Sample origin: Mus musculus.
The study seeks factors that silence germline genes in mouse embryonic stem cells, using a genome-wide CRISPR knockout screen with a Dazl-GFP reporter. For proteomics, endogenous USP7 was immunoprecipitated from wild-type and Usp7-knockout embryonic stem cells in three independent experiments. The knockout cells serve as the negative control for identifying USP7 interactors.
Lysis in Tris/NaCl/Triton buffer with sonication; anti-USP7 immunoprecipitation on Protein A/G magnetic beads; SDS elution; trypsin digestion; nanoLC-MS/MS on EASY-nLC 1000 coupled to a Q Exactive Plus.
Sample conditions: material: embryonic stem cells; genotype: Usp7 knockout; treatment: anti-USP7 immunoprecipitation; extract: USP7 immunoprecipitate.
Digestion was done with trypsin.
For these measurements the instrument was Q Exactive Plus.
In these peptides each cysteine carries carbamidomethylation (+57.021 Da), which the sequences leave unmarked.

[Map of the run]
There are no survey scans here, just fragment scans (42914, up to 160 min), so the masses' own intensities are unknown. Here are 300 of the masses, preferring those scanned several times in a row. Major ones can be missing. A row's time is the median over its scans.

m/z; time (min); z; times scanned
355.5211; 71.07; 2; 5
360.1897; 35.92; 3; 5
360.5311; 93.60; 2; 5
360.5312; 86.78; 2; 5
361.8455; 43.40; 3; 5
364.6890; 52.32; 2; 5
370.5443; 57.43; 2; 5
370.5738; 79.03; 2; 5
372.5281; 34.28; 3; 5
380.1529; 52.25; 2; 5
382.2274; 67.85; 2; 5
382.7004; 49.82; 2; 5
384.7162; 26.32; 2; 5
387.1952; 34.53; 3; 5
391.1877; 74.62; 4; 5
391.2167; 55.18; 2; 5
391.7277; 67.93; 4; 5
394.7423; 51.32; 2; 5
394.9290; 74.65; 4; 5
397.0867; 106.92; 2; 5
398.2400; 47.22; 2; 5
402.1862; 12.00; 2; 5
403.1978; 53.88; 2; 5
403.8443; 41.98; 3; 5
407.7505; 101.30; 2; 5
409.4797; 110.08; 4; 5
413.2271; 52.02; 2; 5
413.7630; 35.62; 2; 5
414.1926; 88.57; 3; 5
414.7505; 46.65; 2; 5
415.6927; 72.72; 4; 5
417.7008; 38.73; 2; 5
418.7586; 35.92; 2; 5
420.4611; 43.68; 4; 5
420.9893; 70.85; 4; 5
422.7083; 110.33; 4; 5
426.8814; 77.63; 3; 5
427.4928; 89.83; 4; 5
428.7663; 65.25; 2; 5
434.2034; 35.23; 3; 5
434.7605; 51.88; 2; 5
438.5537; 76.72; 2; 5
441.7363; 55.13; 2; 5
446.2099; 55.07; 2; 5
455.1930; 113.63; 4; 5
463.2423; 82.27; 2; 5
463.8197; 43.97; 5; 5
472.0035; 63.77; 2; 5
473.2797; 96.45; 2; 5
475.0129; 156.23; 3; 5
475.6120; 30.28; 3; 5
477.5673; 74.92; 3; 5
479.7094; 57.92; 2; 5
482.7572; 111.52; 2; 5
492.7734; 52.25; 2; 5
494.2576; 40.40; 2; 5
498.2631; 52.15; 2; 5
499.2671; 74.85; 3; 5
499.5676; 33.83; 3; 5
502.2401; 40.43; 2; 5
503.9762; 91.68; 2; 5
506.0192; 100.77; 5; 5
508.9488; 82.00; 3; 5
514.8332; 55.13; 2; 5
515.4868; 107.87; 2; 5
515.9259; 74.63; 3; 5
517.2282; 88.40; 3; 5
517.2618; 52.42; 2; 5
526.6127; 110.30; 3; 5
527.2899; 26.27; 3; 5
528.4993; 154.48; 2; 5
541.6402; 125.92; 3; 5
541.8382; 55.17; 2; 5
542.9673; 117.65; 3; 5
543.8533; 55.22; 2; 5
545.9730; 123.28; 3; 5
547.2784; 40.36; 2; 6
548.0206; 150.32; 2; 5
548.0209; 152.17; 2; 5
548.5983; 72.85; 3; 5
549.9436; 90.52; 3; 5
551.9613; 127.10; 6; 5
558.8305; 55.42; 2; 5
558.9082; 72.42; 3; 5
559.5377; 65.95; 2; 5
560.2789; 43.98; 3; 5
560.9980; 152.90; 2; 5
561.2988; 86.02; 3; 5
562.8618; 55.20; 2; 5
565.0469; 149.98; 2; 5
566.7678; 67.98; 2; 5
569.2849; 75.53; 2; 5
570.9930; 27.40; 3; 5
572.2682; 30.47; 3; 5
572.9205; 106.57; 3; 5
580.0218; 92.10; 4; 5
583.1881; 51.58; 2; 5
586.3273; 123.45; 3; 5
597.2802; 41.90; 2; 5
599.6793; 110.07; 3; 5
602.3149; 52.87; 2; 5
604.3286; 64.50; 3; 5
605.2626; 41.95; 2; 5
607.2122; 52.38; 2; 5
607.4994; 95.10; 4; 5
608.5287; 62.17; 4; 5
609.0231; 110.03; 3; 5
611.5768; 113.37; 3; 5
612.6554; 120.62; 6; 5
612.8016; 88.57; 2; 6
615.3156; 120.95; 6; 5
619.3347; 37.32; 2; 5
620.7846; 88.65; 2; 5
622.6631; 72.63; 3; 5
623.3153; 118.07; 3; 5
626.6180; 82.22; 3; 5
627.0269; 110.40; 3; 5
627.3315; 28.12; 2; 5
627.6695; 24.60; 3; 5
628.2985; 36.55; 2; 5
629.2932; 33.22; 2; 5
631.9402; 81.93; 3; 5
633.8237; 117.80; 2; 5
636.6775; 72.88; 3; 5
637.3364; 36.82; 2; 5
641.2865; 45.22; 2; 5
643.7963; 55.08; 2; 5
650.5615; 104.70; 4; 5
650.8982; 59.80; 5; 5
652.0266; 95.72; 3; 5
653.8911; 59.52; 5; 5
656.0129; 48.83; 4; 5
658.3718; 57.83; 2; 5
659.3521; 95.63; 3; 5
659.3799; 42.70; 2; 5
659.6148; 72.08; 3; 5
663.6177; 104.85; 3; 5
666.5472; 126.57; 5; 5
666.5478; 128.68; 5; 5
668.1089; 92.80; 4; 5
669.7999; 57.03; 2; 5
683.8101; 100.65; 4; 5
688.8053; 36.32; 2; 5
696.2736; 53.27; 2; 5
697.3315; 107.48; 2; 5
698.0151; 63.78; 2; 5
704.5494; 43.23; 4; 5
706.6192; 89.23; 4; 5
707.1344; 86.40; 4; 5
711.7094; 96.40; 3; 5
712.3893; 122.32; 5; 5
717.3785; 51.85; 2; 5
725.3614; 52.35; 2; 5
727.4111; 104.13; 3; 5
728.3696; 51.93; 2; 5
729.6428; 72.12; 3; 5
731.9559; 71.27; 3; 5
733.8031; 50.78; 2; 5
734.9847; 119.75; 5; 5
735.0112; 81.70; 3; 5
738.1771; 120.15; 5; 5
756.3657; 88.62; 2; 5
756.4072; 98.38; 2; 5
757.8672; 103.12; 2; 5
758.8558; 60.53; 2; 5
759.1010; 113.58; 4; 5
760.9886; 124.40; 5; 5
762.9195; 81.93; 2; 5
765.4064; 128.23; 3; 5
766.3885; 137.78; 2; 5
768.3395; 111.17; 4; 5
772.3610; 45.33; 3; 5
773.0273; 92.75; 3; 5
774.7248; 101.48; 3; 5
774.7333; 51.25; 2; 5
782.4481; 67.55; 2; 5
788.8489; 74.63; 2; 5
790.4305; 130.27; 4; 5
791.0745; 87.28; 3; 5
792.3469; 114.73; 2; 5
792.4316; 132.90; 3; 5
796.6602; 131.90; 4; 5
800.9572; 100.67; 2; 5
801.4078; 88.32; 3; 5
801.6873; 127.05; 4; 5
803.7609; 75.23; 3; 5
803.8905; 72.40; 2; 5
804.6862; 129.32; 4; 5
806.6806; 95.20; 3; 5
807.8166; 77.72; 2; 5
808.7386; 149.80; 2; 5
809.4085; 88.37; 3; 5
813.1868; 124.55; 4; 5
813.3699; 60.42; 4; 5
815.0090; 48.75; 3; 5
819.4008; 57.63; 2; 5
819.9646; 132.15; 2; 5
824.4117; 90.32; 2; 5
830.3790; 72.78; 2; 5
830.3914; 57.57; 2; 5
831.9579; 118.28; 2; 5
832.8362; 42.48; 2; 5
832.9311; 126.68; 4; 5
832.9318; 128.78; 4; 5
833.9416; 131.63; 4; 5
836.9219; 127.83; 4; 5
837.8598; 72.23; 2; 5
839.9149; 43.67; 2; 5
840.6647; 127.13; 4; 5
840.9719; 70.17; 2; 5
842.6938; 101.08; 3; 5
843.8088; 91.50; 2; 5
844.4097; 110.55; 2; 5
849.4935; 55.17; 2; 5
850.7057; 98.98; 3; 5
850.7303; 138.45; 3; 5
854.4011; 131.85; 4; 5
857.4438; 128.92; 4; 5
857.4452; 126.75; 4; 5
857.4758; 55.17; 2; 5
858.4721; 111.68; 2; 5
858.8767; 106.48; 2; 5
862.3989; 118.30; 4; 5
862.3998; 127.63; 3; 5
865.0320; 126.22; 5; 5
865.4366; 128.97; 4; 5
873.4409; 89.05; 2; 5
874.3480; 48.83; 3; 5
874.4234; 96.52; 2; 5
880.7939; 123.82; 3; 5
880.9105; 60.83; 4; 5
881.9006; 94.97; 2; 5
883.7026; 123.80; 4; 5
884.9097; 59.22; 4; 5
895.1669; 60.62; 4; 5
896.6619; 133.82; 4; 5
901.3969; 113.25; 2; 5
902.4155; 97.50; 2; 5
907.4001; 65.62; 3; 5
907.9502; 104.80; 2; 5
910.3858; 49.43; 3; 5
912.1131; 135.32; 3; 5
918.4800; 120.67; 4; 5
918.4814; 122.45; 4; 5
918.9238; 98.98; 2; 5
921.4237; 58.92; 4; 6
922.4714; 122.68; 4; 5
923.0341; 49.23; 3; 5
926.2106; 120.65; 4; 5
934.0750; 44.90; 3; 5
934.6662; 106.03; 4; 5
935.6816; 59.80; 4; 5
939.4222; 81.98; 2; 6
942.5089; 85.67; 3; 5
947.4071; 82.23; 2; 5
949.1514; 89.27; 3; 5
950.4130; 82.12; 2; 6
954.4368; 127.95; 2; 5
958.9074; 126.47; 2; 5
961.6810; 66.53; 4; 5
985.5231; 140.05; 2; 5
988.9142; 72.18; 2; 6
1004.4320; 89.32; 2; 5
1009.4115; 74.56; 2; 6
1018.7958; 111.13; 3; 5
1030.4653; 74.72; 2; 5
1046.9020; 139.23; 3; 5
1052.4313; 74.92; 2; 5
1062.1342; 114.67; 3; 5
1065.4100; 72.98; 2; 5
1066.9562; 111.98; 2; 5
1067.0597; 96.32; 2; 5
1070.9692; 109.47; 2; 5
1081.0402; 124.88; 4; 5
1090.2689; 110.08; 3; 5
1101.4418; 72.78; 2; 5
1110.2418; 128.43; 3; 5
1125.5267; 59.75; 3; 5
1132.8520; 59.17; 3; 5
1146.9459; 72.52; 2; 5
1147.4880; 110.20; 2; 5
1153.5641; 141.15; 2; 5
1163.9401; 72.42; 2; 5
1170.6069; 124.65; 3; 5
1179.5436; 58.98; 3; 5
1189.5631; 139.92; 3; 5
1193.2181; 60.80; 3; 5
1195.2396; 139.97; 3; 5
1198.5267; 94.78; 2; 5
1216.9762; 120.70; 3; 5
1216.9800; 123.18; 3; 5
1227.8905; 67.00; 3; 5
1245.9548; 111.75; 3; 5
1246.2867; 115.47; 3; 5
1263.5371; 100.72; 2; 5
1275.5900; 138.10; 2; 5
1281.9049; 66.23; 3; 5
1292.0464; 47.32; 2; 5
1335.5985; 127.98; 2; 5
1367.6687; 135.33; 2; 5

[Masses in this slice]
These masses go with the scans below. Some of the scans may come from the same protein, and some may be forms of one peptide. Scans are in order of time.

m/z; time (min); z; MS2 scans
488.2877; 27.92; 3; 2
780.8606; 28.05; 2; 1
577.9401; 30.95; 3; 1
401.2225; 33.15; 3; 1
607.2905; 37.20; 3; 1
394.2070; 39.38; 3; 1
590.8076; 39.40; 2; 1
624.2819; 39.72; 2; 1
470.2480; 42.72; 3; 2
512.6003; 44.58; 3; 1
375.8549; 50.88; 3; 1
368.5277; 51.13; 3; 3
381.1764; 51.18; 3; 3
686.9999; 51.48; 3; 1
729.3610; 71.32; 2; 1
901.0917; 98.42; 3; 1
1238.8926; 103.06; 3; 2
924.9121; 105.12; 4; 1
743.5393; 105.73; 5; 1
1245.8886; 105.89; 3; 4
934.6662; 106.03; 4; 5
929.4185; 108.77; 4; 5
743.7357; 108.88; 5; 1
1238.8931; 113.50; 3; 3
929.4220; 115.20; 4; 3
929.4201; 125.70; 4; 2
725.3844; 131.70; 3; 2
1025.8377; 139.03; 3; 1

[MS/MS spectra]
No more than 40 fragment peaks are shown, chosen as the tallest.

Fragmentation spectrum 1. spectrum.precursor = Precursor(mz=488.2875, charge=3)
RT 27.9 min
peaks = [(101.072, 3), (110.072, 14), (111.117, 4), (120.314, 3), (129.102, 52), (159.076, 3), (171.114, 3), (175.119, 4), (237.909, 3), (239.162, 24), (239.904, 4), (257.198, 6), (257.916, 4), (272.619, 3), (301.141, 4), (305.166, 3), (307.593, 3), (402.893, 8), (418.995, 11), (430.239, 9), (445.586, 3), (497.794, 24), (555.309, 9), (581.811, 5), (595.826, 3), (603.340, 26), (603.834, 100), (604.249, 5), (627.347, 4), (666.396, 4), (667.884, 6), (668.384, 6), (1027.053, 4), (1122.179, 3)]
Marked peaks:
- y1, 175.119
- y6, 666.396
- y9^2, 497.794
- y10^2, 555.309
- y11^2, 603.834
- y11^3, 402.893
- y12^2, 667.884
- b2, 257.198
- b2^2, 129.102
- y12^2 iso1, 668.384
Candidate: KKPN(deam)ATRPVTPPR
Match confidence: confident, 99%
Other possibilities: none in contention
Source protein: Serine/threonine-protein phosphatase PP1-gamma catalytic subunit (Ppp1cc, P63087)

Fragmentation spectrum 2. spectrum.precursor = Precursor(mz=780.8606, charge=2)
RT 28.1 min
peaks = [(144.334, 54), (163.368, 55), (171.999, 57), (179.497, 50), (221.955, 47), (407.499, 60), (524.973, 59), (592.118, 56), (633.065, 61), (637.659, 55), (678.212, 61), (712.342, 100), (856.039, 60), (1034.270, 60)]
Marked peaks:
- b7, 712.342
Candidate: DEVPALSPGSCCLR
Match confidence: possible, 60%
Other possibilities: none in contention
Source protein: Kielin/chordin-like protein (Kcp, Q3U492), if the peptide is right

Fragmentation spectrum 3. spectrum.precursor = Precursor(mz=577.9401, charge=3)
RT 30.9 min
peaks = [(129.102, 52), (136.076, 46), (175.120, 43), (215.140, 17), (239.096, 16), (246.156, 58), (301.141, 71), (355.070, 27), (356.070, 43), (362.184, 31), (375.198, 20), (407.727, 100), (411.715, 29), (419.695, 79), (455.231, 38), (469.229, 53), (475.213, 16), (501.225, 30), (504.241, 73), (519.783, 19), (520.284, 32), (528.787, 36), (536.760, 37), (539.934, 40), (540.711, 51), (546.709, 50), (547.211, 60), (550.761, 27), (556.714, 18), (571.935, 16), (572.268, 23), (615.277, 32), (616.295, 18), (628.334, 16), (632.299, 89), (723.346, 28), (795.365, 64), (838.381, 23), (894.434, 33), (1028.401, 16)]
Marked peaks:
- y1, 175.120
- y2, 246.156
- y3, 375.198
- y4, 504.241
- y5, 632.299
- y6, 795.365
- y7, 894.434
- b6^2, 362.184
- b7, 838.381
- b7^2, 419.695
- b8^2, 469.229
- b9^2, 550.761
- y5-NH3, 615.277
- p-H2O^3, 571.935
- p-NH3^3, 572.268
- imm. Y, 136.076
Candidate: DGHRKEDVYQEEAR
Match confidence: confident, 99%
Other possibilities: none in contention
Source protein: Zinc finger CCCH domain-containing protein 13 (Zc3h13, E9Q784)

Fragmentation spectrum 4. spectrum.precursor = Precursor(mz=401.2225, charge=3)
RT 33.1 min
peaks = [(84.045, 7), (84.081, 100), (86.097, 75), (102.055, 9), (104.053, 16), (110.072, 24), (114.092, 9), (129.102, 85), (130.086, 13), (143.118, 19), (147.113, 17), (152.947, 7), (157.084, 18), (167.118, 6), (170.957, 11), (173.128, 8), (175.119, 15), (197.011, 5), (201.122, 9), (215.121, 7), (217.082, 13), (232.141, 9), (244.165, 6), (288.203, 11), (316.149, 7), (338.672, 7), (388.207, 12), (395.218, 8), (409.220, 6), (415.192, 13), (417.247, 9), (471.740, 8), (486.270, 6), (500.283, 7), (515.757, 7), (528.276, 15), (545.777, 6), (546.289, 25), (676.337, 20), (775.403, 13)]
Marked peaks:
- y1, 175.119
- y2, 288.203
- y3, 417.247
- y4, 546.289
- b3, 415.192
- b4, 528.276
- a1, 102.055
- a4, 500.283
- p-H2O^3, 395.218
- imm. E-H2O, 84.045
- imm. K-NH3, 84.081
- imm. L/I, 86.097
Candidate: ERELKEEIR
Match confidence: confident, 99%
Other possibilities: none in contention
Source protein: Centrosomal protein of 131 kDa (Cep131, Q62036)

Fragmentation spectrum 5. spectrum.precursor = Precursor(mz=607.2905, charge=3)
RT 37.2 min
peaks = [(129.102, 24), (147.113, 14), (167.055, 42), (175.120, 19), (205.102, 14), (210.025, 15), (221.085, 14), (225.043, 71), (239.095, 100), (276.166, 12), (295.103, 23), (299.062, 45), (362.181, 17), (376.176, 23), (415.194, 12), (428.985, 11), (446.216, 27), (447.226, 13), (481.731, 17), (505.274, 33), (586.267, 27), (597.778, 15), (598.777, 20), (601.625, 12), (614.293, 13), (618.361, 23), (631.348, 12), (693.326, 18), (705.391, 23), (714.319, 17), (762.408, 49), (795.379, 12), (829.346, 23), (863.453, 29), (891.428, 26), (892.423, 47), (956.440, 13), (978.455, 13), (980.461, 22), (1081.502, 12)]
Marked peaks:
- y1, 175.120
- y2, 276.166
- y4, 505.274
- y5, 618.361
- y6, 705.391
- y7, 762.408
- y8, 863.453
- b3, 415.194
- b5, 586.267
- b6, 714.319
- b7, 829.346
- p-NH3^3, 601.625
Candidate: REEGNQDQTGSLTQTR
Match confidence: confident, 99%
Other possibilities: none in contention
Source protein: Rho guanine nucleotide exchange factor 17 (Arhgef17, Q80U35)

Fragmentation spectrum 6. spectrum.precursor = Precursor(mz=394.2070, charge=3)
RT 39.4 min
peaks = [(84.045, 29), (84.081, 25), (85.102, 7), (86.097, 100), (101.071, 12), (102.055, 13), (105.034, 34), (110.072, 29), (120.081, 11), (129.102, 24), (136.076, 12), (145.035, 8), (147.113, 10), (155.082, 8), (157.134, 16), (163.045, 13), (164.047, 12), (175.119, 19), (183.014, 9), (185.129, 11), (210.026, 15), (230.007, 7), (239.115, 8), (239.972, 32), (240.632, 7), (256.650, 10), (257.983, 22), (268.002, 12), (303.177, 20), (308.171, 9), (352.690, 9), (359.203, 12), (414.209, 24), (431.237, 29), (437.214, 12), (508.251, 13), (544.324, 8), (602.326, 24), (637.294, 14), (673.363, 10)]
Marked peaks:
- y1, 175.119
- y2, 303.177
- y3, 431.237
- y4, 544.324
- y5, 673.363
- b3, 308.171
- b4, 437.214
- b5, 508.251
- b6, 637.294
- y3-NH3, 414.209
- imm. E-H2O, 84.045
- imm. L/I, 86.097
- imm. Q, 101.071
- imm. E, 102.055
- imm. H, 110.072
Candidate: GLHEAELQQR
Match confidence: confident, 99%
Other possibilities: none in contention
Source protein: Centrosomal protein of 131 kDa (Cep131, Q62036)

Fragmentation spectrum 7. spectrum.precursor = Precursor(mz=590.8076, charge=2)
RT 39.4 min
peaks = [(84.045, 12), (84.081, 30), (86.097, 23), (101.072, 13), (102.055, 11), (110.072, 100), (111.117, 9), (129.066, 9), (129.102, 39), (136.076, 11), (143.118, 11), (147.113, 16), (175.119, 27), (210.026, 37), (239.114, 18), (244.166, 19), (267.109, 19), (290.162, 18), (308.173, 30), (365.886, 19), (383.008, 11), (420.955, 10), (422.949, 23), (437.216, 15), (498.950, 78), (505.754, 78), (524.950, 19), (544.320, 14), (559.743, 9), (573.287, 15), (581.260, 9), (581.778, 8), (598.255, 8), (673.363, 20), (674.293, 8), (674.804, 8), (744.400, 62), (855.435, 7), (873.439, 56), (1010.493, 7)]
Same neutral mass as scan 6, in a different charge state and at about the same time. The peaks in common include that scan's b3, b4, y1, y4 and y5.
Marked peaks:
- y1, 175.119
- y4, 544.320
- y5, 673.363
- y6, 744.400
- y7, 873.439
- y8, 1010.493
- y8^2, 505.754
- b3, 308.173
- b4, 437.216
- y7-H2O, 855.435
- b3-H2O, 290.162
- a2, 143.118
- int HE-CO, 239.114
- int HE, 267.109
- imm. E-H2O, 84.045
- imm. L/I, 86.097
- imm. Q, 101.072
- imm. E, 102.055
- imm. H, 110.072
Candidate: GLHEAELQQR
Match confidence: confident, 99%
Other possibilities: none in contention
Source protein: Centrosomal protein of 131 kDa (Cep131, Q62036)

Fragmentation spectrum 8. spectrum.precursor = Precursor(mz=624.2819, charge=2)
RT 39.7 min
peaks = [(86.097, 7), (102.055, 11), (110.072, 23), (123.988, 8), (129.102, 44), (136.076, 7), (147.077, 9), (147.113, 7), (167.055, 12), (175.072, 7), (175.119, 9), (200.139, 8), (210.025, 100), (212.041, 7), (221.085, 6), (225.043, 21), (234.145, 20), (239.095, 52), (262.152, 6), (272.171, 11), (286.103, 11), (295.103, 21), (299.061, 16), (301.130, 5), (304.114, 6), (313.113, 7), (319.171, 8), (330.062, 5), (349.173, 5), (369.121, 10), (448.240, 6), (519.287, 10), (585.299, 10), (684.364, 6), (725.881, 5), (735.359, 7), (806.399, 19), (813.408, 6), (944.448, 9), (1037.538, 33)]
Marked peaks:
- y1, 147.113
- y2, 234.145
- y3, 349.173
- y4, 448.240
- y5, 585.299
- y6, 684.364
- y7, 813.408
- y8, 944.448
- b2, 175.072
- b3, 304.114
- y1-H2O, 129.102
- b3-H2O, 286.103
- a2, 147.077
- imm. E, 102.055
- imm. H, 110.072
Candidate: SSEMEVHVDSK
Match confidence: confident, 99%
Other possibilities: none in contention
Source protein: Phosphatase and actin regulator 4 (Phactr4, Q501J7)

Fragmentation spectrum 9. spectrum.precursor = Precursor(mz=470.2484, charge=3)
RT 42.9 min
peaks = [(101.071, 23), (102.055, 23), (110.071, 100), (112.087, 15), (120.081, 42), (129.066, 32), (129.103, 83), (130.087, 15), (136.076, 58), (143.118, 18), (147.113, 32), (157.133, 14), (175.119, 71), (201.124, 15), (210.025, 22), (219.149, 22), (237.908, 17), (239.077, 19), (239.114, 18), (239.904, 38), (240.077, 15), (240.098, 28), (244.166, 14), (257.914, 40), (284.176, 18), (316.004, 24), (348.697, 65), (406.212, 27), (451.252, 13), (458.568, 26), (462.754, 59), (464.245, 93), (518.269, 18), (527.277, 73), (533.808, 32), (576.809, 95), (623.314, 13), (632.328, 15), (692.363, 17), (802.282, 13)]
Marked peaks:
- y1, 175.119
- y4^2, 284.176
- y5^2, 348.697
- y6^2, 406.212
- y7^2, 462.754
- y8^2, 527.277
- y9^2, 576.809
- y3-NH3, 451.252
- y8-H2O^2, 518.269
- y10-NH3^2, 632.328
- b2-H2O, 239.114
- b2-NH3, 240.098
- a1, 101.071
- p-H2O^3, 464.245
- imm. E, 102.055
- imm. H, 110.071
- imm. R-NH3, 112.087
Candidate: QQVELDEVHRR
Match confidence: confident, 99%
Other possibilities: none in contention
Source protein: Centrosomal protein of 131 kDa (Cep131, Q62036)

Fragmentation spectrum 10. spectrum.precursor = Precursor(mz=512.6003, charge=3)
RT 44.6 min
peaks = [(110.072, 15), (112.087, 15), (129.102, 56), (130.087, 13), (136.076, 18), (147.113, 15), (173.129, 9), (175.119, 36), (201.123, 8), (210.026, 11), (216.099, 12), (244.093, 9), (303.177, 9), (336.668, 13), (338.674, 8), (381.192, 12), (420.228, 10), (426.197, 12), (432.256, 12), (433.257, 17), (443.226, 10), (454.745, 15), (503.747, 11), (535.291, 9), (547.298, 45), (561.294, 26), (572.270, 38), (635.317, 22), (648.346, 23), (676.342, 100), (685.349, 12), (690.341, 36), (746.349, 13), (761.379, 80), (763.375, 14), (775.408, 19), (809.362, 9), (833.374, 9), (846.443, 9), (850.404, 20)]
Marked peaks:
- y1, 175.119
- y3, 432.256
- y4, 561.294
- y5, 690.341
- y6, 761.379
- y6^2, 381.192
- b3, 433.257
- b4, 547.298
- b5, 676.342
- b5^2, 338.674
- b6, 775.408
- b7, 846.443
- y5-H2O^2, 336.668
- a5, 648.346
- int NE-CO, 216.099
- int NE, 244.093
- imm. R-NH3, 112.087
- imm. Y, 136.076
Candidate: RLYNEVAEEKER
Match confidence: confident, 99%
Other possibilities: none in contention
Source protein: Centrosomal protein of 131 kDa (Cep131, Q62036)

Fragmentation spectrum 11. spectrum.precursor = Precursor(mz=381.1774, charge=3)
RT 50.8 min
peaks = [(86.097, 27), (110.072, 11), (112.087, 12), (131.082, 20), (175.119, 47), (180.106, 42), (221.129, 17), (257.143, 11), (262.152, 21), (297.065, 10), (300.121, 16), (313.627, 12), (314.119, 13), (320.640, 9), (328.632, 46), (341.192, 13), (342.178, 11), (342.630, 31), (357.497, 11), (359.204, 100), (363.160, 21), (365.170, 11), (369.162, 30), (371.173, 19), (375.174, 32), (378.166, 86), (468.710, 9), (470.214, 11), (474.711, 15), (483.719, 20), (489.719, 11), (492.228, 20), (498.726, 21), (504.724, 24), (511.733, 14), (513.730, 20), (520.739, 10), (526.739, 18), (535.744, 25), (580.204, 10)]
Marked peaks:
- y1, 175.119
- y2, 262.152
- y3, 359.204
- y3^2, 180.106
- y9^2, 492.228
- y10^2, 535.744
- y10^3, 357.497
- y3-H2O, 341.192
- y3-NH3, 342.178
- y4-NH3^2, 221.129
- y9-NH3^2, 483.719
- y10-H2O^2, 526.739
- a2, 131.082
- p-H2O^3, 375.174
- imm. L/I, 86.097
- imm. R-NH3, 112.087
Candidate: ASTLESGVPSR with a calcium ion in place of two protons (+37.947 Da); the site is not settled
Match confidence: probable, 90%
Other possibilities: none in contention

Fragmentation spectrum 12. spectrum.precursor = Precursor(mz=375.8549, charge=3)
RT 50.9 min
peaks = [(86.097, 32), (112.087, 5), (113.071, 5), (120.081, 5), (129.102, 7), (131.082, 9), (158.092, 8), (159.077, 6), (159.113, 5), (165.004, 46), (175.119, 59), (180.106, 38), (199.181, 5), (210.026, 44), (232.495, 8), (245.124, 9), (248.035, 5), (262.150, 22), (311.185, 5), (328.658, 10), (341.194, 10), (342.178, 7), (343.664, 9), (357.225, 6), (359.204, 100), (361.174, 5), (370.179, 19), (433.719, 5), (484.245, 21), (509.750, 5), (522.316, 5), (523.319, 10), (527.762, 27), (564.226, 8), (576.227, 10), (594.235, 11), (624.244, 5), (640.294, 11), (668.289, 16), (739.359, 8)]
Compared with scan 11, the neutral mass is about 15.97 Da lighter. Recurring here: scan 11's y1, y2, y3 and y3^2. Shifted by that mass, divided by the ion's charge: scan 11's y9^2 to 484.245, y10^2 to 527.762.
Marked peaks:
- y1, 175.119
- y2, 262.150
- y3, 359.204
- y3^2, 180.106
- y8^2, 433.719
- y9^2, 484.245
- y10^2, 527.762
- b2, 159.077
- b7, 668.289
- y1-NH3, 158.092
- y2-NH3, 245.124
- y3-H2O, 341.194
- y3-NH3, 342.178
- a2, 131.082
- a7, 640.294
- p-NH3^3, 370.179
- imm. L/I, 86.097
- imm. R-NH3, 112.087
Candidate: ASTLESGVPSR plus a sodium ion in place of a proton (+21.982 Da), site not determined
Match confidence: probable, 90%
Other possibilities: none in contention

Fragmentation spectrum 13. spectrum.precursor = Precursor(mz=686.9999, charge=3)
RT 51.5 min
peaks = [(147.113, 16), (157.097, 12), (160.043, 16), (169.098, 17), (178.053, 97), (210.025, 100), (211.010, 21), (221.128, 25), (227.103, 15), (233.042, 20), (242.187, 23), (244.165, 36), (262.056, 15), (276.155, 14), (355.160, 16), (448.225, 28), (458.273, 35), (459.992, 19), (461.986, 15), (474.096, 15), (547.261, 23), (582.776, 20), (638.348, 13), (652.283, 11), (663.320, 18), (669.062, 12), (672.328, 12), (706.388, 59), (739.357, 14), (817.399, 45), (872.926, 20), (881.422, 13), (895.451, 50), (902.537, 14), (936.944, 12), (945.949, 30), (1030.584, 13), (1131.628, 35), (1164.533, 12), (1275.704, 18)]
Marked peaks:
- y1, 147.113
- y2, 244.165
- y8, 895.451
- y8^2, 448.225
- y14^2, 817.399
- y15^2, 881.422
- y16^2, 945.949
- y17^3, 663.320
- b2, 169.098
- b10, 1164.533
- b10^2, 582.776
- y15-NH3^2, 872.926
- y16-H2O^2, 936.944
- int PEQ, 355.160
- int PGCVTH, 652.283
- int PRPMQE, 739.357
Candidate: APEQPRPMQEPGCVTHPK
Match confidence: probable, 90%
Other possibilities: none in contention
Source protein: Centrosomal protein of 131 kDa (Cep131, Q62036)

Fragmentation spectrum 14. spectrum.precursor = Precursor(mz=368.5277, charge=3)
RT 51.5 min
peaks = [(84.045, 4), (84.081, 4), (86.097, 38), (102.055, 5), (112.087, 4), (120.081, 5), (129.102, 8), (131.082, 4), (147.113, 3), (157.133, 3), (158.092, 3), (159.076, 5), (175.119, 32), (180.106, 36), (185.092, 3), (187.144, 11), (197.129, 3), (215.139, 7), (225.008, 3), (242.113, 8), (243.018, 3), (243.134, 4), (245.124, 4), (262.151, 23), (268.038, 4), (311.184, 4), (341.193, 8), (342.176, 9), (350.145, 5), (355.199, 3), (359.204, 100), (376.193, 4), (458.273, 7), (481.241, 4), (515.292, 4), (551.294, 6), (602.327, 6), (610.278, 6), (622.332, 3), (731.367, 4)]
Against scan 12, the neutral mass is about 21.98 Da lighter. The peaks in common include scan 12's b2, y1, y2, y3 and y3^2.
Marked peaks:
- y1, 175.119
- y2, 262.151
- y3, 359.204
- y3^2, 180.106
- y4, 458.273
- y5, 515.292
- y6, 602.327
- y7, 731.367
- b2, 159.076
- y1-NH3, 158.092
- y2-NH3, 245.124
- y3-H2O, 341.193
- y3-NH3, 342.176
- b3-H2O, 242.113
- b4-H2O, 355.199
- a2, 131.082
- int PS, 185.092
- int TL-CO, 187.144
- int VP, 197.129
- int TL, 215.139
- int LE, 243.134
- imm. E-H2O, 84.045
- imm. L/I, 86.097
- imm. E, 102.055
- imm. R-NH3, 112.087
Candidate: ASTLESGVPSR
Match confidence: confident, 99%
Other possibilities: none in contention

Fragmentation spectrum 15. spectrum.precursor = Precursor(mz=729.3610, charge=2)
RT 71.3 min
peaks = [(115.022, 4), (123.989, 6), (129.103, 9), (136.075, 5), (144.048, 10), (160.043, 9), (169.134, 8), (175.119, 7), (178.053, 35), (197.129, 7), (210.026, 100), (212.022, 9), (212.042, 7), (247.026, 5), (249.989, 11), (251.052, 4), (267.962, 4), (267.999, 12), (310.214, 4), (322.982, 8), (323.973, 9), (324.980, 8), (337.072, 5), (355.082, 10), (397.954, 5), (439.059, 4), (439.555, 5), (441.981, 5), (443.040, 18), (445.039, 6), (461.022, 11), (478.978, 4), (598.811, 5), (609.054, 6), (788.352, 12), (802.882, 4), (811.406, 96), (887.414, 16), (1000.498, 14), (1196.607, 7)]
Marked peaks:
- y1, 175.119
- y6, 788.352
- y7, 887.414
- y8, 1000.498
- y10, 1196.607
- y10^2, 598.811
Candidate: SSSPVLVEEEPER
Match confidence: probable, 90%
Other possibilities: none in contention
Source protein: Phosphatase and actin regulator 4 (Phactr4, Q501J7)

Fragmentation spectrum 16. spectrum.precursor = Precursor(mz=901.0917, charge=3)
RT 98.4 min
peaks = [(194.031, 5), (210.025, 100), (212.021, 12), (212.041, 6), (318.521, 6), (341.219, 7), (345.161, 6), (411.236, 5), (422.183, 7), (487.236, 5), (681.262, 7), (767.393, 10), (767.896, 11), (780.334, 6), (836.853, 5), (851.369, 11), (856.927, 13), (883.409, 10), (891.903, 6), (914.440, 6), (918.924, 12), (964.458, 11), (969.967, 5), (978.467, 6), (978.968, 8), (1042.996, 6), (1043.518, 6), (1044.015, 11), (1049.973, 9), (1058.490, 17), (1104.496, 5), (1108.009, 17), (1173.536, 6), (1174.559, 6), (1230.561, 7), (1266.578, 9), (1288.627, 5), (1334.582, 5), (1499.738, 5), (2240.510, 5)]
Marked peaks:
- y3, 422.183
- y6, 681.262
- y7, 780.334
- y8, 851.369
- y9, 964.458
- y12, 1288.627
- y14, 1499.738
- y16^2, 856.927
- y17^2, 914.440
- y18^2, 978.467
- y19^2, 1058.490
- y20^2, 1108.009
- y21^2, 1173.536
- y22^2, 1230.561
- b5, 487.236
- y11-NH3, 1174.559
- y18-NH3^2, 969.967
- y19-NH3^2, 1049.973
- int NIL, 341.219
- int NMV, 345.161
- y18^2 iso1, 978.968
Candidate: VAANMVCQDGRPNPNILAVSGDSCR
Match confidence: confident, 99%
Other possibilities: none in contention
Source protein: WD repeat-containing protein 90 (Wdr90, Q6ZPG2)

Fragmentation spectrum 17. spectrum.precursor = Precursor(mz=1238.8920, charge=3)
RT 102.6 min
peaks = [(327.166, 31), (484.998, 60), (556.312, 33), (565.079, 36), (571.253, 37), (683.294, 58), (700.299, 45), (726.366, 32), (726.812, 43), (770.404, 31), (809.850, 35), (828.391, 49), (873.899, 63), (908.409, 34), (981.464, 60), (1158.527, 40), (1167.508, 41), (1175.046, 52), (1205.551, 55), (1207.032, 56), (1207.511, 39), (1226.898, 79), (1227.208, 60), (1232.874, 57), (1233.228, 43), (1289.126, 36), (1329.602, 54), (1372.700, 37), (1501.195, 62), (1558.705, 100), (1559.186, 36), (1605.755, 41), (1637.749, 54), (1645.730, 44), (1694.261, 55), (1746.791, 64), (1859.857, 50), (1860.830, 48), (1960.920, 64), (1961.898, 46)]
Marked peaks:
- y4, 571.253
- y5, 700.299
- y6, 828.391
- y10, 1329.602
- y12, 1558.705
- y13, 1645.730
- y14, 1746.791
- y14^2, 873.899
- y15, 1859.857
- y16, 1960.920
- y20^2, 1175.046
- y22^2, 1289.126
- y25^2, 1501.195
- y28^2, 1637.749
- b3, 327.166
- p-H2O^3, 1232.874
- p-NH3^3, 1233.228
Candidate: TPQNSADCTYN(deam)LSSTLTLTSTQYNSHKEYTCK
Match confidence: possible, 55%
Other possibilities: TPQNSADCTYNLSSTLTLTSTQYNSHKEYTCK picked at isotope +1 [unlikely, 20%]
A deamidated peptide is hard to tell from a heavier isotope of the unmodified one.

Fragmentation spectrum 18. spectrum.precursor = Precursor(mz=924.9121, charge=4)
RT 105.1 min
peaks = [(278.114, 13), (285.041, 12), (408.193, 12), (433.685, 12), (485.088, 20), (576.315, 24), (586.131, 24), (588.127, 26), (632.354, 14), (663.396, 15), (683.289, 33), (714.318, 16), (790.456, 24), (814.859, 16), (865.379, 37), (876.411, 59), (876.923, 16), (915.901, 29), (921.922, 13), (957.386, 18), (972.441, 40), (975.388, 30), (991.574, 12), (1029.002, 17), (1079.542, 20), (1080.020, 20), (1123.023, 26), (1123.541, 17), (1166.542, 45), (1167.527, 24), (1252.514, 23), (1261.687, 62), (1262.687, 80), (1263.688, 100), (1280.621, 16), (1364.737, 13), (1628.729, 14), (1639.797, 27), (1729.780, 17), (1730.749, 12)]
Marked peaks:
- y3, 408.193
- y13, 1628.729
- y13^2, 814.859
- y14, 1729.780
- y14^2, 865.379
- y15^2, 921.922
- y16^2, 972.441
- y17^2, 1029.002
- y19^2, 1123.023
- y20^2, 1166.542
- b7, 714.318
- b9, 975.388
- b11, 1252.514
- b9-H2O, 957.386
Candidate: TPQNSADCTYNLSSTLTLTSTQYN(-nh3)SHKEYTCK
Match confidence: unlikely, 20%
Other possibilities: TPQNSADCTYNLSSTLTLTSTQ(-nh3)YNSHKEYTCK [unlikely, 15%]
These differ only in where the modification sits.

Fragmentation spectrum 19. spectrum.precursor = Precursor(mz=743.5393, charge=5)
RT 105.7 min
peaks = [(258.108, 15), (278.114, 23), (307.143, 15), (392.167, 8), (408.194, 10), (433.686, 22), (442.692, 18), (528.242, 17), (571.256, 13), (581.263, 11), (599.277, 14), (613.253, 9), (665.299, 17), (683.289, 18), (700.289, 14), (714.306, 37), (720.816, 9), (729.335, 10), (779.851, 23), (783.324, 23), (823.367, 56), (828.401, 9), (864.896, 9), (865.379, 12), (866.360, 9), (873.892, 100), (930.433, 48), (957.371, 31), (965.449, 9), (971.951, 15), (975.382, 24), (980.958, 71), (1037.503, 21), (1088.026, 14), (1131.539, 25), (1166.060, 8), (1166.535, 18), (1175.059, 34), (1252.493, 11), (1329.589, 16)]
Marked peaks:
- y2, 307.143
- y3, 408.194
- y4, 571.256
- y6, 828.401
- y7, 965.449
- y9, 1166.535
- y10, 1329.589
- y10^2, 665.299
- y11^2, 729.335
- y12^2, 779.851
- y13^2, 823.367
- y14^2, 873.892
- y15^2, 930.433
- y16^2, 980.958
- y17^2, 1037.503
- y18^2, 1088.026
- y19^2, 1131.539
- y20^2, 1175.059
- b5, 528.242
- b6, 599.277
- b7, 714.306
- b9, 975.382
- b11, 1252.493
- y11-NH3^2, 720.816
- y14-H2O^2, 864.896
- y14-NH3^2, 865.379
- y16-H2O^2, 971.951
- y20-H2O^2, 1166.060
- b6-H2O, 581.263
- b9-H2O, 957.371
- int YN, 278.114
Candidate: TPQNSADCTYNLSSTLTLTSTQYNSHKEYTCK
Match confidence: confident, 99%
Other possibilities: none in contention

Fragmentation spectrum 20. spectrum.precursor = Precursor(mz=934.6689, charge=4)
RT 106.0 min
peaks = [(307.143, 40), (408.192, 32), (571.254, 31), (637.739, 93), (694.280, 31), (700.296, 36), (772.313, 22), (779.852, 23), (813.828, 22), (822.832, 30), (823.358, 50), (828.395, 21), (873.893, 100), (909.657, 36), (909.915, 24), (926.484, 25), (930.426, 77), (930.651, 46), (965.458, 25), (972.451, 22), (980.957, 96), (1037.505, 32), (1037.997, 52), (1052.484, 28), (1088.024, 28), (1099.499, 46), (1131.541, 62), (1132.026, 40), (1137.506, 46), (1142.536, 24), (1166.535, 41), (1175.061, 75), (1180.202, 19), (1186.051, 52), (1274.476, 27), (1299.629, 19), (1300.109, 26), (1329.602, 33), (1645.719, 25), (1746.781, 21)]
Relative to scan 19, this peptide measures about 21.99 Da heavier. The peaks in common include scan 19's y13^2, y14^2, y15^2, y16^2, y17^2, y18^2, y19^2 and y20^2. Shifted by that mass: scan 19's b11 to 1274.476.
Marked peaks:
- y2, 307.143
- y3, 408.192
- y4, 571.254
- y5, 700.296
- y6, 828.395
- y7, 965.458
- y8, 1052.484
- y9, 1166.535
- y10, 1329.602
- y12^2, 779.852
- y13, 1645.719
- y13^2, 823.358
- y14, 1746.781
- y14^2, 873.893
- y15^2, 930.426
- y16^2, 980.957
- y17^2, 1037.505
- y18^2, 1088.024
- y19^2, 1131.541
- y20^2, 1175.061
- b11, 1274.476
- y16-NH3^2, 972.451
Candidate: TPQNSADCTYNLSSTLTLTSTQYNSHKEYTCK with a sodium ion in place of a proton (+21.982 Da); the site is not settled
Match confidence: probable, 90%
Other possibilities: none in contention

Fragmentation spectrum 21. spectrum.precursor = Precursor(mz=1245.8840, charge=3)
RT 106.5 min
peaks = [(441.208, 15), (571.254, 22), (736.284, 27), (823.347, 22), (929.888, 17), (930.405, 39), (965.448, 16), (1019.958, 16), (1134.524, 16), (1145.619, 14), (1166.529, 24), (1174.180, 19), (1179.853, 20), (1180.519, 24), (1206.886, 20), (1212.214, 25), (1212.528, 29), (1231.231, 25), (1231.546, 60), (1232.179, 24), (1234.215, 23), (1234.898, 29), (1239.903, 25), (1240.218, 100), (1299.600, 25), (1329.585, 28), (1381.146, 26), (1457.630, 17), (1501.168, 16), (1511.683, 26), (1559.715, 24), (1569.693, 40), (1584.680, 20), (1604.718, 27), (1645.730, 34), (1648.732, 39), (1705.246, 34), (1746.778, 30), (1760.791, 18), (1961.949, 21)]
Same neutral mass and time as scan 20, whose y4, y7, y9, y10, y13, y13^2, y14 and y15^2 recur. So it is probably the same peptide, though this scan can't settle it alone.
Marked peaks: nothing assigned
Candidate: no reliable match

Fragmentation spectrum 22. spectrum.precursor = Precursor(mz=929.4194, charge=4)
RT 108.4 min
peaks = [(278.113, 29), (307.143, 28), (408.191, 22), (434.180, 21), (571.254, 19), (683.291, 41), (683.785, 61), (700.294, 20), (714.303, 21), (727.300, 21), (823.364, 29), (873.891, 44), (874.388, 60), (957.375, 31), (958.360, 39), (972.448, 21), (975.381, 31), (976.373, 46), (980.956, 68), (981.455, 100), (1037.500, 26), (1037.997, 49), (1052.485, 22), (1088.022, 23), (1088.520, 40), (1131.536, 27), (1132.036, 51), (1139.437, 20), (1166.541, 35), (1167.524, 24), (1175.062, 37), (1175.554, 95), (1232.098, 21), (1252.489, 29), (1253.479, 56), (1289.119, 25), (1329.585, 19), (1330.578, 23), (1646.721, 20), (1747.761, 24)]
Marked peaks:
- y2, 307.143
- y3, 408.191
- y4, 571.254
- y5, 700.294
- y8, 1052.485
- y9, 1166.541
- y10, 1329.585
- y13^2, 823.364
- y14^2, 873.891
- y16^2, 980.956
- y17^2, 1037.500
- y18^2, 1088.022
- y19^2, 1131.536
- y20^2, 1175.062
- y22^2, 1289.119
- b7, 714.303
- b9, 975.381
- b11, 1253.479
- y16-NH3^2, 972.448
- b9-H2O, 957.375
- b9-NH3, 958.360
- int YN, 278.113
- y14^2 iso1, 874.388
- y16^2 iso1, 981.455
- y17^2 iso1, 1037.997
- y18^2 iso1, 1088.520
- y19^2 iso1, 1132.036
- y20^2 iso1, 1175.554
- y10 iso1, 1330.578
Candidate: TPQNSADCTYN(deam)LSSTLTLTSTQYNSHKEYTCK
Match confidence: unlikely, 30%
Other possibilities: TPQNSADCTYNLSSTLTLTSTQYN(deam)SHKEYTCK [unlikely, 25%]; TPQNSADCTYNLSSTLTLTSTQ(deam)YNSHKEYTCK [unlikely, 5%]; TPQNSADCTYNLSSTLTLTSTQYNSHKEYTCK picked at isotope +1 [unlikely, 5%]

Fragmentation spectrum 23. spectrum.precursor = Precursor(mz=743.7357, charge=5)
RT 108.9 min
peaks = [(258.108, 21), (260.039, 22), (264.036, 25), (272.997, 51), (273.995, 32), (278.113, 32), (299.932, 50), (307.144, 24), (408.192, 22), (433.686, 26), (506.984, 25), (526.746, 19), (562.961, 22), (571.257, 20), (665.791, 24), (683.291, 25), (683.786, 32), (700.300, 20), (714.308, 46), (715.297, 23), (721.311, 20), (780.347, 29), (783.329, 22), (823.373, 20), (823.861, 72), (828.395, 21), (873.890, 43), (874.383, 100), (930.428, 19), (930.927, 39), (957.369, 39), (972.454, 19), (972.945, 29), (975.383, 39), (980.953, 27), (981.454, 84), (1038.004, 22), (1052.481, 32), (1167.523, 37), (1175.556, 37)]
Relative to scan 19, this peptide measures about 0.98 Da heavier. Recurring here: scan 19's b7, b9, y2, y3, y4 and y6. Shifted by that mass, divided by the ion's charge: that scan's y9 to 1167.523, y10^2 to 665.791, y12^2 to 780.347, y13^2 to 823.861, y14^2 to 874.383.
Marked peaks:
- y2, 307.144
- y3, 408.192
- y4, 571.257
- y5, 700.300
- y6, 828.395
- y8, 1052.481
- y8^2, 526.746
- y9, 1167.523
- y10^2, 665.791
- y12^2, 780.347
- y13^2, 823.861
- y14^2, 874.383
- y15^2, 930.927
- y16^2, 981.454
- y17^2, 1038.004
- y20^2, 1175.556
- b7, 714.308
- b9, 975.383
- y11-NH3^2, 721.311
- y16-H2O^2, 972.454
- y16-NH3^2, 972.945
- b9-H2O, 957.369
- int YN, 278.113
Candidate: TPQNSADCTYNLSSTLTLTSTQYN(deam)SHKEYTCK
Match confidence: confident, 98%
Other possibilities: none in contention

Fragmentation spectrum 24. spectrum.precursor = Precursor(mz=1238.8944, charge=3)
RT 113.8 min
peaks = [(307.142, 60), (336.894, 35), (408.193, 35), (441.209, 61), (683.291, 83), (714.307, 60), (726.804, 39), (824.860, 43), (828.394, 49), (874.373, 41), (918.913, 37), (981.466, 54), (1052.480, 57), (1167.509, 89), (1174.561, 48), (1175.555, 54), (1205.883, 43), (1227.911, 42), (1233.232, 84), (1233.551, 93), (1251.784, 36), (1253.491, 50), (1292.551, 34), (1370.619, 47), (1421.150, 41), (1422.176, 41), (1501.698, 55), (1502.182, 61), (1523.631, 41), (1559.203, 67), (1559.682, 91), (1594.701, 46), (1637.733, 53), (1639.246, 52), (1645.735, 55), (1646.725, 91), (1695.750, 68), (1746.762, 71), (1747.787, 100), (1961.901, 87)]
Same neutral mass as scan 23, in a different charge state, but 5 min later. Recurring here: that scan's y2, y3, y6, y8, y9, y14^2, y16^2 and y20^2.
Marked peaks:
- y2, 307.142
- y3, 408.193
- y6, 828.394
- y8, 1052.480
- y9, 1167.509
- y12, 1559.682
- y13, 1646.725
- y14, 1747.787
- y14^2, 874.373
- y16, 1961.901
- y16^2, 981.466
- y20^2, 1175.555
- y23^2, 1370.619
- y24^2, 1421.150
- y28^2, 1637.733
- b4, 441.209
- b7, 714.307
- b29-NH3^2, 1645.735
- b30-H2O^2, 1695.750
- p-NH3^3, 1233.232
Candidate: TPQNSADCTYNLSSTLTLTSTQYN(deam)SHKEYTCK
Match confidence: probable, 90%
Other possibilities: none in contention

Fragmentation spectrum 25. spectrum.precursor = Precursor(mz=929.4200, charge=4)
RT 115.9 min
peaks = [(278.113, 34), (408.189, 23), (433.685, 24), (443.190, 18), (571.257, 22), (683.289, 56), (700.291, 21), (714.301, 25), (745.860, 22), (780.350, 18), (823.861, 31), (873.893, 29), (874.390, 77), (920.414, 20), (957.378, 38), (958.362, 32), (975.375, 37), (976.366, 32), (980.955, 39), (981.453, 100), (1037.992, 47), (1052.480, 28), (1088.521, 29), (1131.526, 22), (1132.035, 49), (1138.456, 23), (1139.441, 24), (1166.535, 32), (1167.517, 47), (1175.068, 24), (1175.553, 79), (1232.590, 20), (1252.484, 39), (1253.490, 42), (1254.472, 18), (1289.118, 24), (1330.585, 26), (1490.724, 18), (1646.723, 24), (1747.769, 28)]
Same neutral mass as scan 23, at another charge, but 7 min later. The peaks in common include that scan's y8, y9, y12^2, y13^2, y14^2, y16^2, y17^2 and y20^2.
Marked peaks:
- y3, 408.189
- y4, 571.257
- y5, 700.291
- y8, 1052.480
- y9, 1167.517
- y10, 1330.585
- y12^2, 780.350
- y13, 1646.723
- y13^2, 823.861
- y14, 1747.769
- y14^2, 874.390
- y16^2, 981.453
- y17^2, 1037.992
- y18^2, 1088.521
- y19^2, 1132.035
- y20^2, 1175.553
- y22^2, 1289.118
- b7, 714.301
- b9, 975.375
- b10, 1138.456
- b11, 1252.484
- y20-H2O^2, 1166.535
- b9-H2O, 957.378
- b9-NH3, 958.362
- int YN, 278.113
- b11 iso1, 1253.490
Candidate: TPQNSADCTYNLSSTLTLTSTQYN(deam)SHKEYTCK
Match confidence: probable, 95%
Other possibilities: none in contention

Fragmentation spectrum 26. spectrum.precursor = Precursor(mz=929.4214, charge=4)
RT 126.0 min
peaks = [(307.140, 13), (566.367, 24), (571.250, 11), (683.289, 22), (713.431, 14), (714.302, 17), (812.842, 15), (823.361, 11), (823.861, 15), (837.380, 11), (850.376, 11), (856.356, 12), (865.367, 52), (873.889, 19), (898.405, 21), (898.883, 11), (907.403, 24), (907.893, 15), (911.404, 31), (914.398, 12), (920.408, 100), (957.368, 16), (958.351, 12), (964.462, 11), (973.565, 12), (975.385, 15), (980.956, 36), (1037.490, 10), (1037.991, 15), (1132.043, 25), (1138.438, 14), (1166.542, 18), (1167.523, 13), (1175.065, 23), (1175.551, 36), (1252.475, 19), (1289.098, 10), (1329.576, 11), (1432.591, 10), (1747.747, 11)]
Marked peaks:
- y2, 307.140
- y4, 571.250
- y10, 1329.576
- y13^2, 823.361
- y14^2, 873.889
- y16^2, 980.956
- y17^2, 1037.490
- y20^2, 1175.065
- b7, 714.302
- b9, 975.385
- b10, 1138.438
- b11, 1252.475
- y14-NH3^2, 865.367
- y20-NH3^2, 1166.542
- b9-H2O, 957.368
- b9-NH3, 958.351
- y13^2 iso1, 823.861
- y17^2 iso1, 1037.991
Candidate: TPQNSADCTYNLSSTLTLTSTQYNSHKEYTCK picked at isotope +1
Match confidence: possible, 60%
Other possibilities: TPQNSADCTYN(deam)LSSTLTLTSTQYNSHKEYTCK [unlikely, 10%]; TPQNSADCTYNLSSTLTLTSTQYN(deam)SHKEYTCK [unlikely, 5%]

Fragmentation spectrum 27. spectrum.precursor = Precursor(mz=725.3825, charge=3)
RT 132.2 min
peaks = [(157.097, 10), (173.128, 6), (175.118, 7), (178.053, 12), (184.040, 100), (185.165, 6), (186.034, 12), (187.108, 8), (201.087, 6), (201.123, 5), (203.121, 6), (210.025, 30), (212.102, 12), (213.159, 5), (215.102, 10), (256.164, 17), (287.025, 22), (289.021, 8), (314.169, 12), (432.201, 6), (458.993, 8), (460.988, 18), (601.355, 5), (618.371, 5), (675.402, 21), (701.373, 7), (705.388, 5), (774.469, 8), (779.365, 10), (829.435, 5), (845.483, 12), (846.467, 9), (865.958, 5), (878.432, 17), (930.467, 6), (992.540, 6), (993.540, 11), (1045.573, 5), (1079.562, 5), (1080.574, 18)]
Marked peaks:
- y1, 175.118
- y7, 705.388
- y15^2, 865.958
- y16^2, 930.467
- b2, 201.087
- b3, 314.169
- b9-H2O, 1079.562
- b9-H2O iso1, 1080.574
Candidate: AELEELRQQLEESSAALTR picked at isotope +1
Match confidence: likely, 70%
Other possibilities: none in contention
Source protein: Centrosomal protein of 131 kDa (Cep131, Q62036), if the peptide is right

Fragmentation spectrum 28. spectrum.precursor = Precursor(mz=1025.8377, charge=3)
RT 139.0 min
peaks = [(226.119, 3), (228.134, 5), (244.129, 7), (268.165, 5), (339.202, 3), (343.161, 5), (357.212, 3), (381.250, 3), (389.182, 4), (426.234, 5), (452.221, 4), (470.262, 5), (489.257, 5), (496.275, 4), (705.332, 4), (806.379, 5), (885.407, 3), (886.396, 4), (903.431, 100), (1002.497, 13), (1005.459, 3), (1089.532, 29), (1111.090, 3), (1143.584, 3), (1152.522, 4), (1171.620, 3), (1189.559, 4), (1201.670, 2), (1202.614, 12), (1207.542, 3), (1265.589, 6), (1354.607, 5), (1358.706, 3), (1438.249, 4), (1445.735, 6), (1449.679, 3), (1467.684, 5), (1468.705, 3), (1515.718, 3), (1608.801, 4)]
Marked peaks:
- y3, 489.257
- y5, 705.332
- y6, 806.379
- y7, 903.431
- y7^2, 452.221
- y8, 1002.497
- y9, 1089.532
- y10, 1202.614
- y12, 1445.735
- y13, 1608.801
- y20^2, 1189.559
- b5, 470.262
- b12, 1207.542
- b13, 1354.607
- b14, 1467.684
- y7-NH3, 886.396
- b14-H2O, 1449.679
- int N(deam)K, 244.129
- int PAV, 268.165
- int N(deam)KL, 357.212
- int PAVL, 381.250
- int PAVLD, 496.275
Candidate: TTPAVLDSDGSYFLYN(deam)KLSVPTSEWQR
Match confidence: possible, 45%
Other possibilities: none in contention

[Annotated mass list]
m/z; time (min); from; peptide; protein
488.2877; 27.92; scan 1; KKPN(deam)ATRPVTPPR; Ppp1cc
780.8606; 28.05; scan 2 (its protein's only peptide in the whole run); DEVPALSPGSCCLR (uncertain); Kcp, if the peptide is right (rests on one peptide)
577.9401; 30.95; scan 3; DGHRKEDVYQEEAR; Zc3h13
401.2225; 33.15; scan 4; ERELKEEIR; Cep131
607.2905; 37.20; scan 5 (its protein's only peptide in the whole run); REEGNQDQTGSLTQTR; Arhgef17 (rests on one peptide)
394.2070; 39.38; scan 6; GLHEAELQQR; Cep131
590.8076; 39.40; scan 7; GLHEAELQQR; Cep131
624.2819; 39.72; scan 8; SSEMEVHVDSK; Phactr4
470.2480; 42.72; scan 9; QQVELDEVHRR; Cep131
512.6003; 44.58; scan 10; RLYNEVAEEKER; Cep131
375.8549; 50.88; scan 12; ASTLESGVPSR with a sodium ion in place of a proton (+21.982 Da) (unlocalised); -
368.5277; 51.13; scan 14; ASTLESGVPSR; -
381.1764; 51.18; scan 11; ASTLESGVPSR, carrying a calcium ion in place of two protons (+37.947 Da) at an undetermined site; -
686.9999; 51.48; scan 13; APEQPRPMQEPGCVTHPK; Cep131
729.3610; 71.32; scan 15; SSSPVLVEEEPER; Phactr4
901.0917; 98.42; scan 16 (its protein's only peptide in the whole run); VAANMVCQDGRPNPNILAVSGDSCR; Wdr90 (rests on one peptide)
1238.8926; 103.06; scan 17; TPQNSADCTYN(deam)LSSTLTLTSTQYNSHKEYTCK (uncertain); -
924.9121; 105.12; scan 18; TPQNSADCTYNLSSTLTLTSTQYN(-nh3)SHKEYTCK (only a guess); -
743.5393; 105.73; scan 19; TPQNSADCTYNLSSTLTLTSTQYNSHKEYTCK; -
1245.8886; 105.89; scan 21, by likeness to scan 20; TPQNSADCTYNLSSTLTLTSTQYNSHKEYTCK with a sodium ion in place of a proton (+21.982 Da); the site is not settled; -
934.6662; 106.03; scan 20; TPQNSADCTYNLSSTLTLTSTQYNSHKEYTCK + a sodium ion in place of a proton (+21.982 Da) (site open); -
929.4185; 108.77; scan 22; TPQNSADCTYN(deam)LSSTLTLTSTQYNSHKEYTCK (only a guess); -
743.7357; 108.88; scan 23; TPQNSADCTYNLSSTLTLTSTQYN(deam)SHKEYTCK; -
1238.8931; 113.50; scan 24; TPQNSADCTYNLSSTLTLTSTQYN(deam)SHKEYTCK; -
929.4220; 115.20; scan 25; TPQNSADCTYNLSSTLTLTSTQYN(deam)SHKEYTCK; -
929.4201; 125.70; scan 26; TPQNSADCTYNLSSTLTLTSTQYNSHKEYTCK picked at isotope +1 (uncertain); -
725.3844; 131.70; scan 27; AELEELRQQLEESSAALTR picked at isotope +1 (uncertain); Cep131, if the peptide is right
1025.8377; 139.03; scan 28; TTPAVLDSDGSYFLYN(deam)KLSVPTSEWQR (only a guess); -

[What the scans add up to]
- Scans 4, 6, 7, 9, 10 and 13: 5 peptides of Centrosomal protein of 131 kDa (Cep131, Q62036). These scans cover residues 361-378, 708-717, 772-783, 862-870 and 1006-1016 of its 1060 residues. Scan 27 may belong here too.
- Scans 8 and 15: 2 peptides of Phosphatase and actin regulator 4 (Phactr4, Q501J7). These scans cover residues 116-128 and 676-686 of its 694 residues.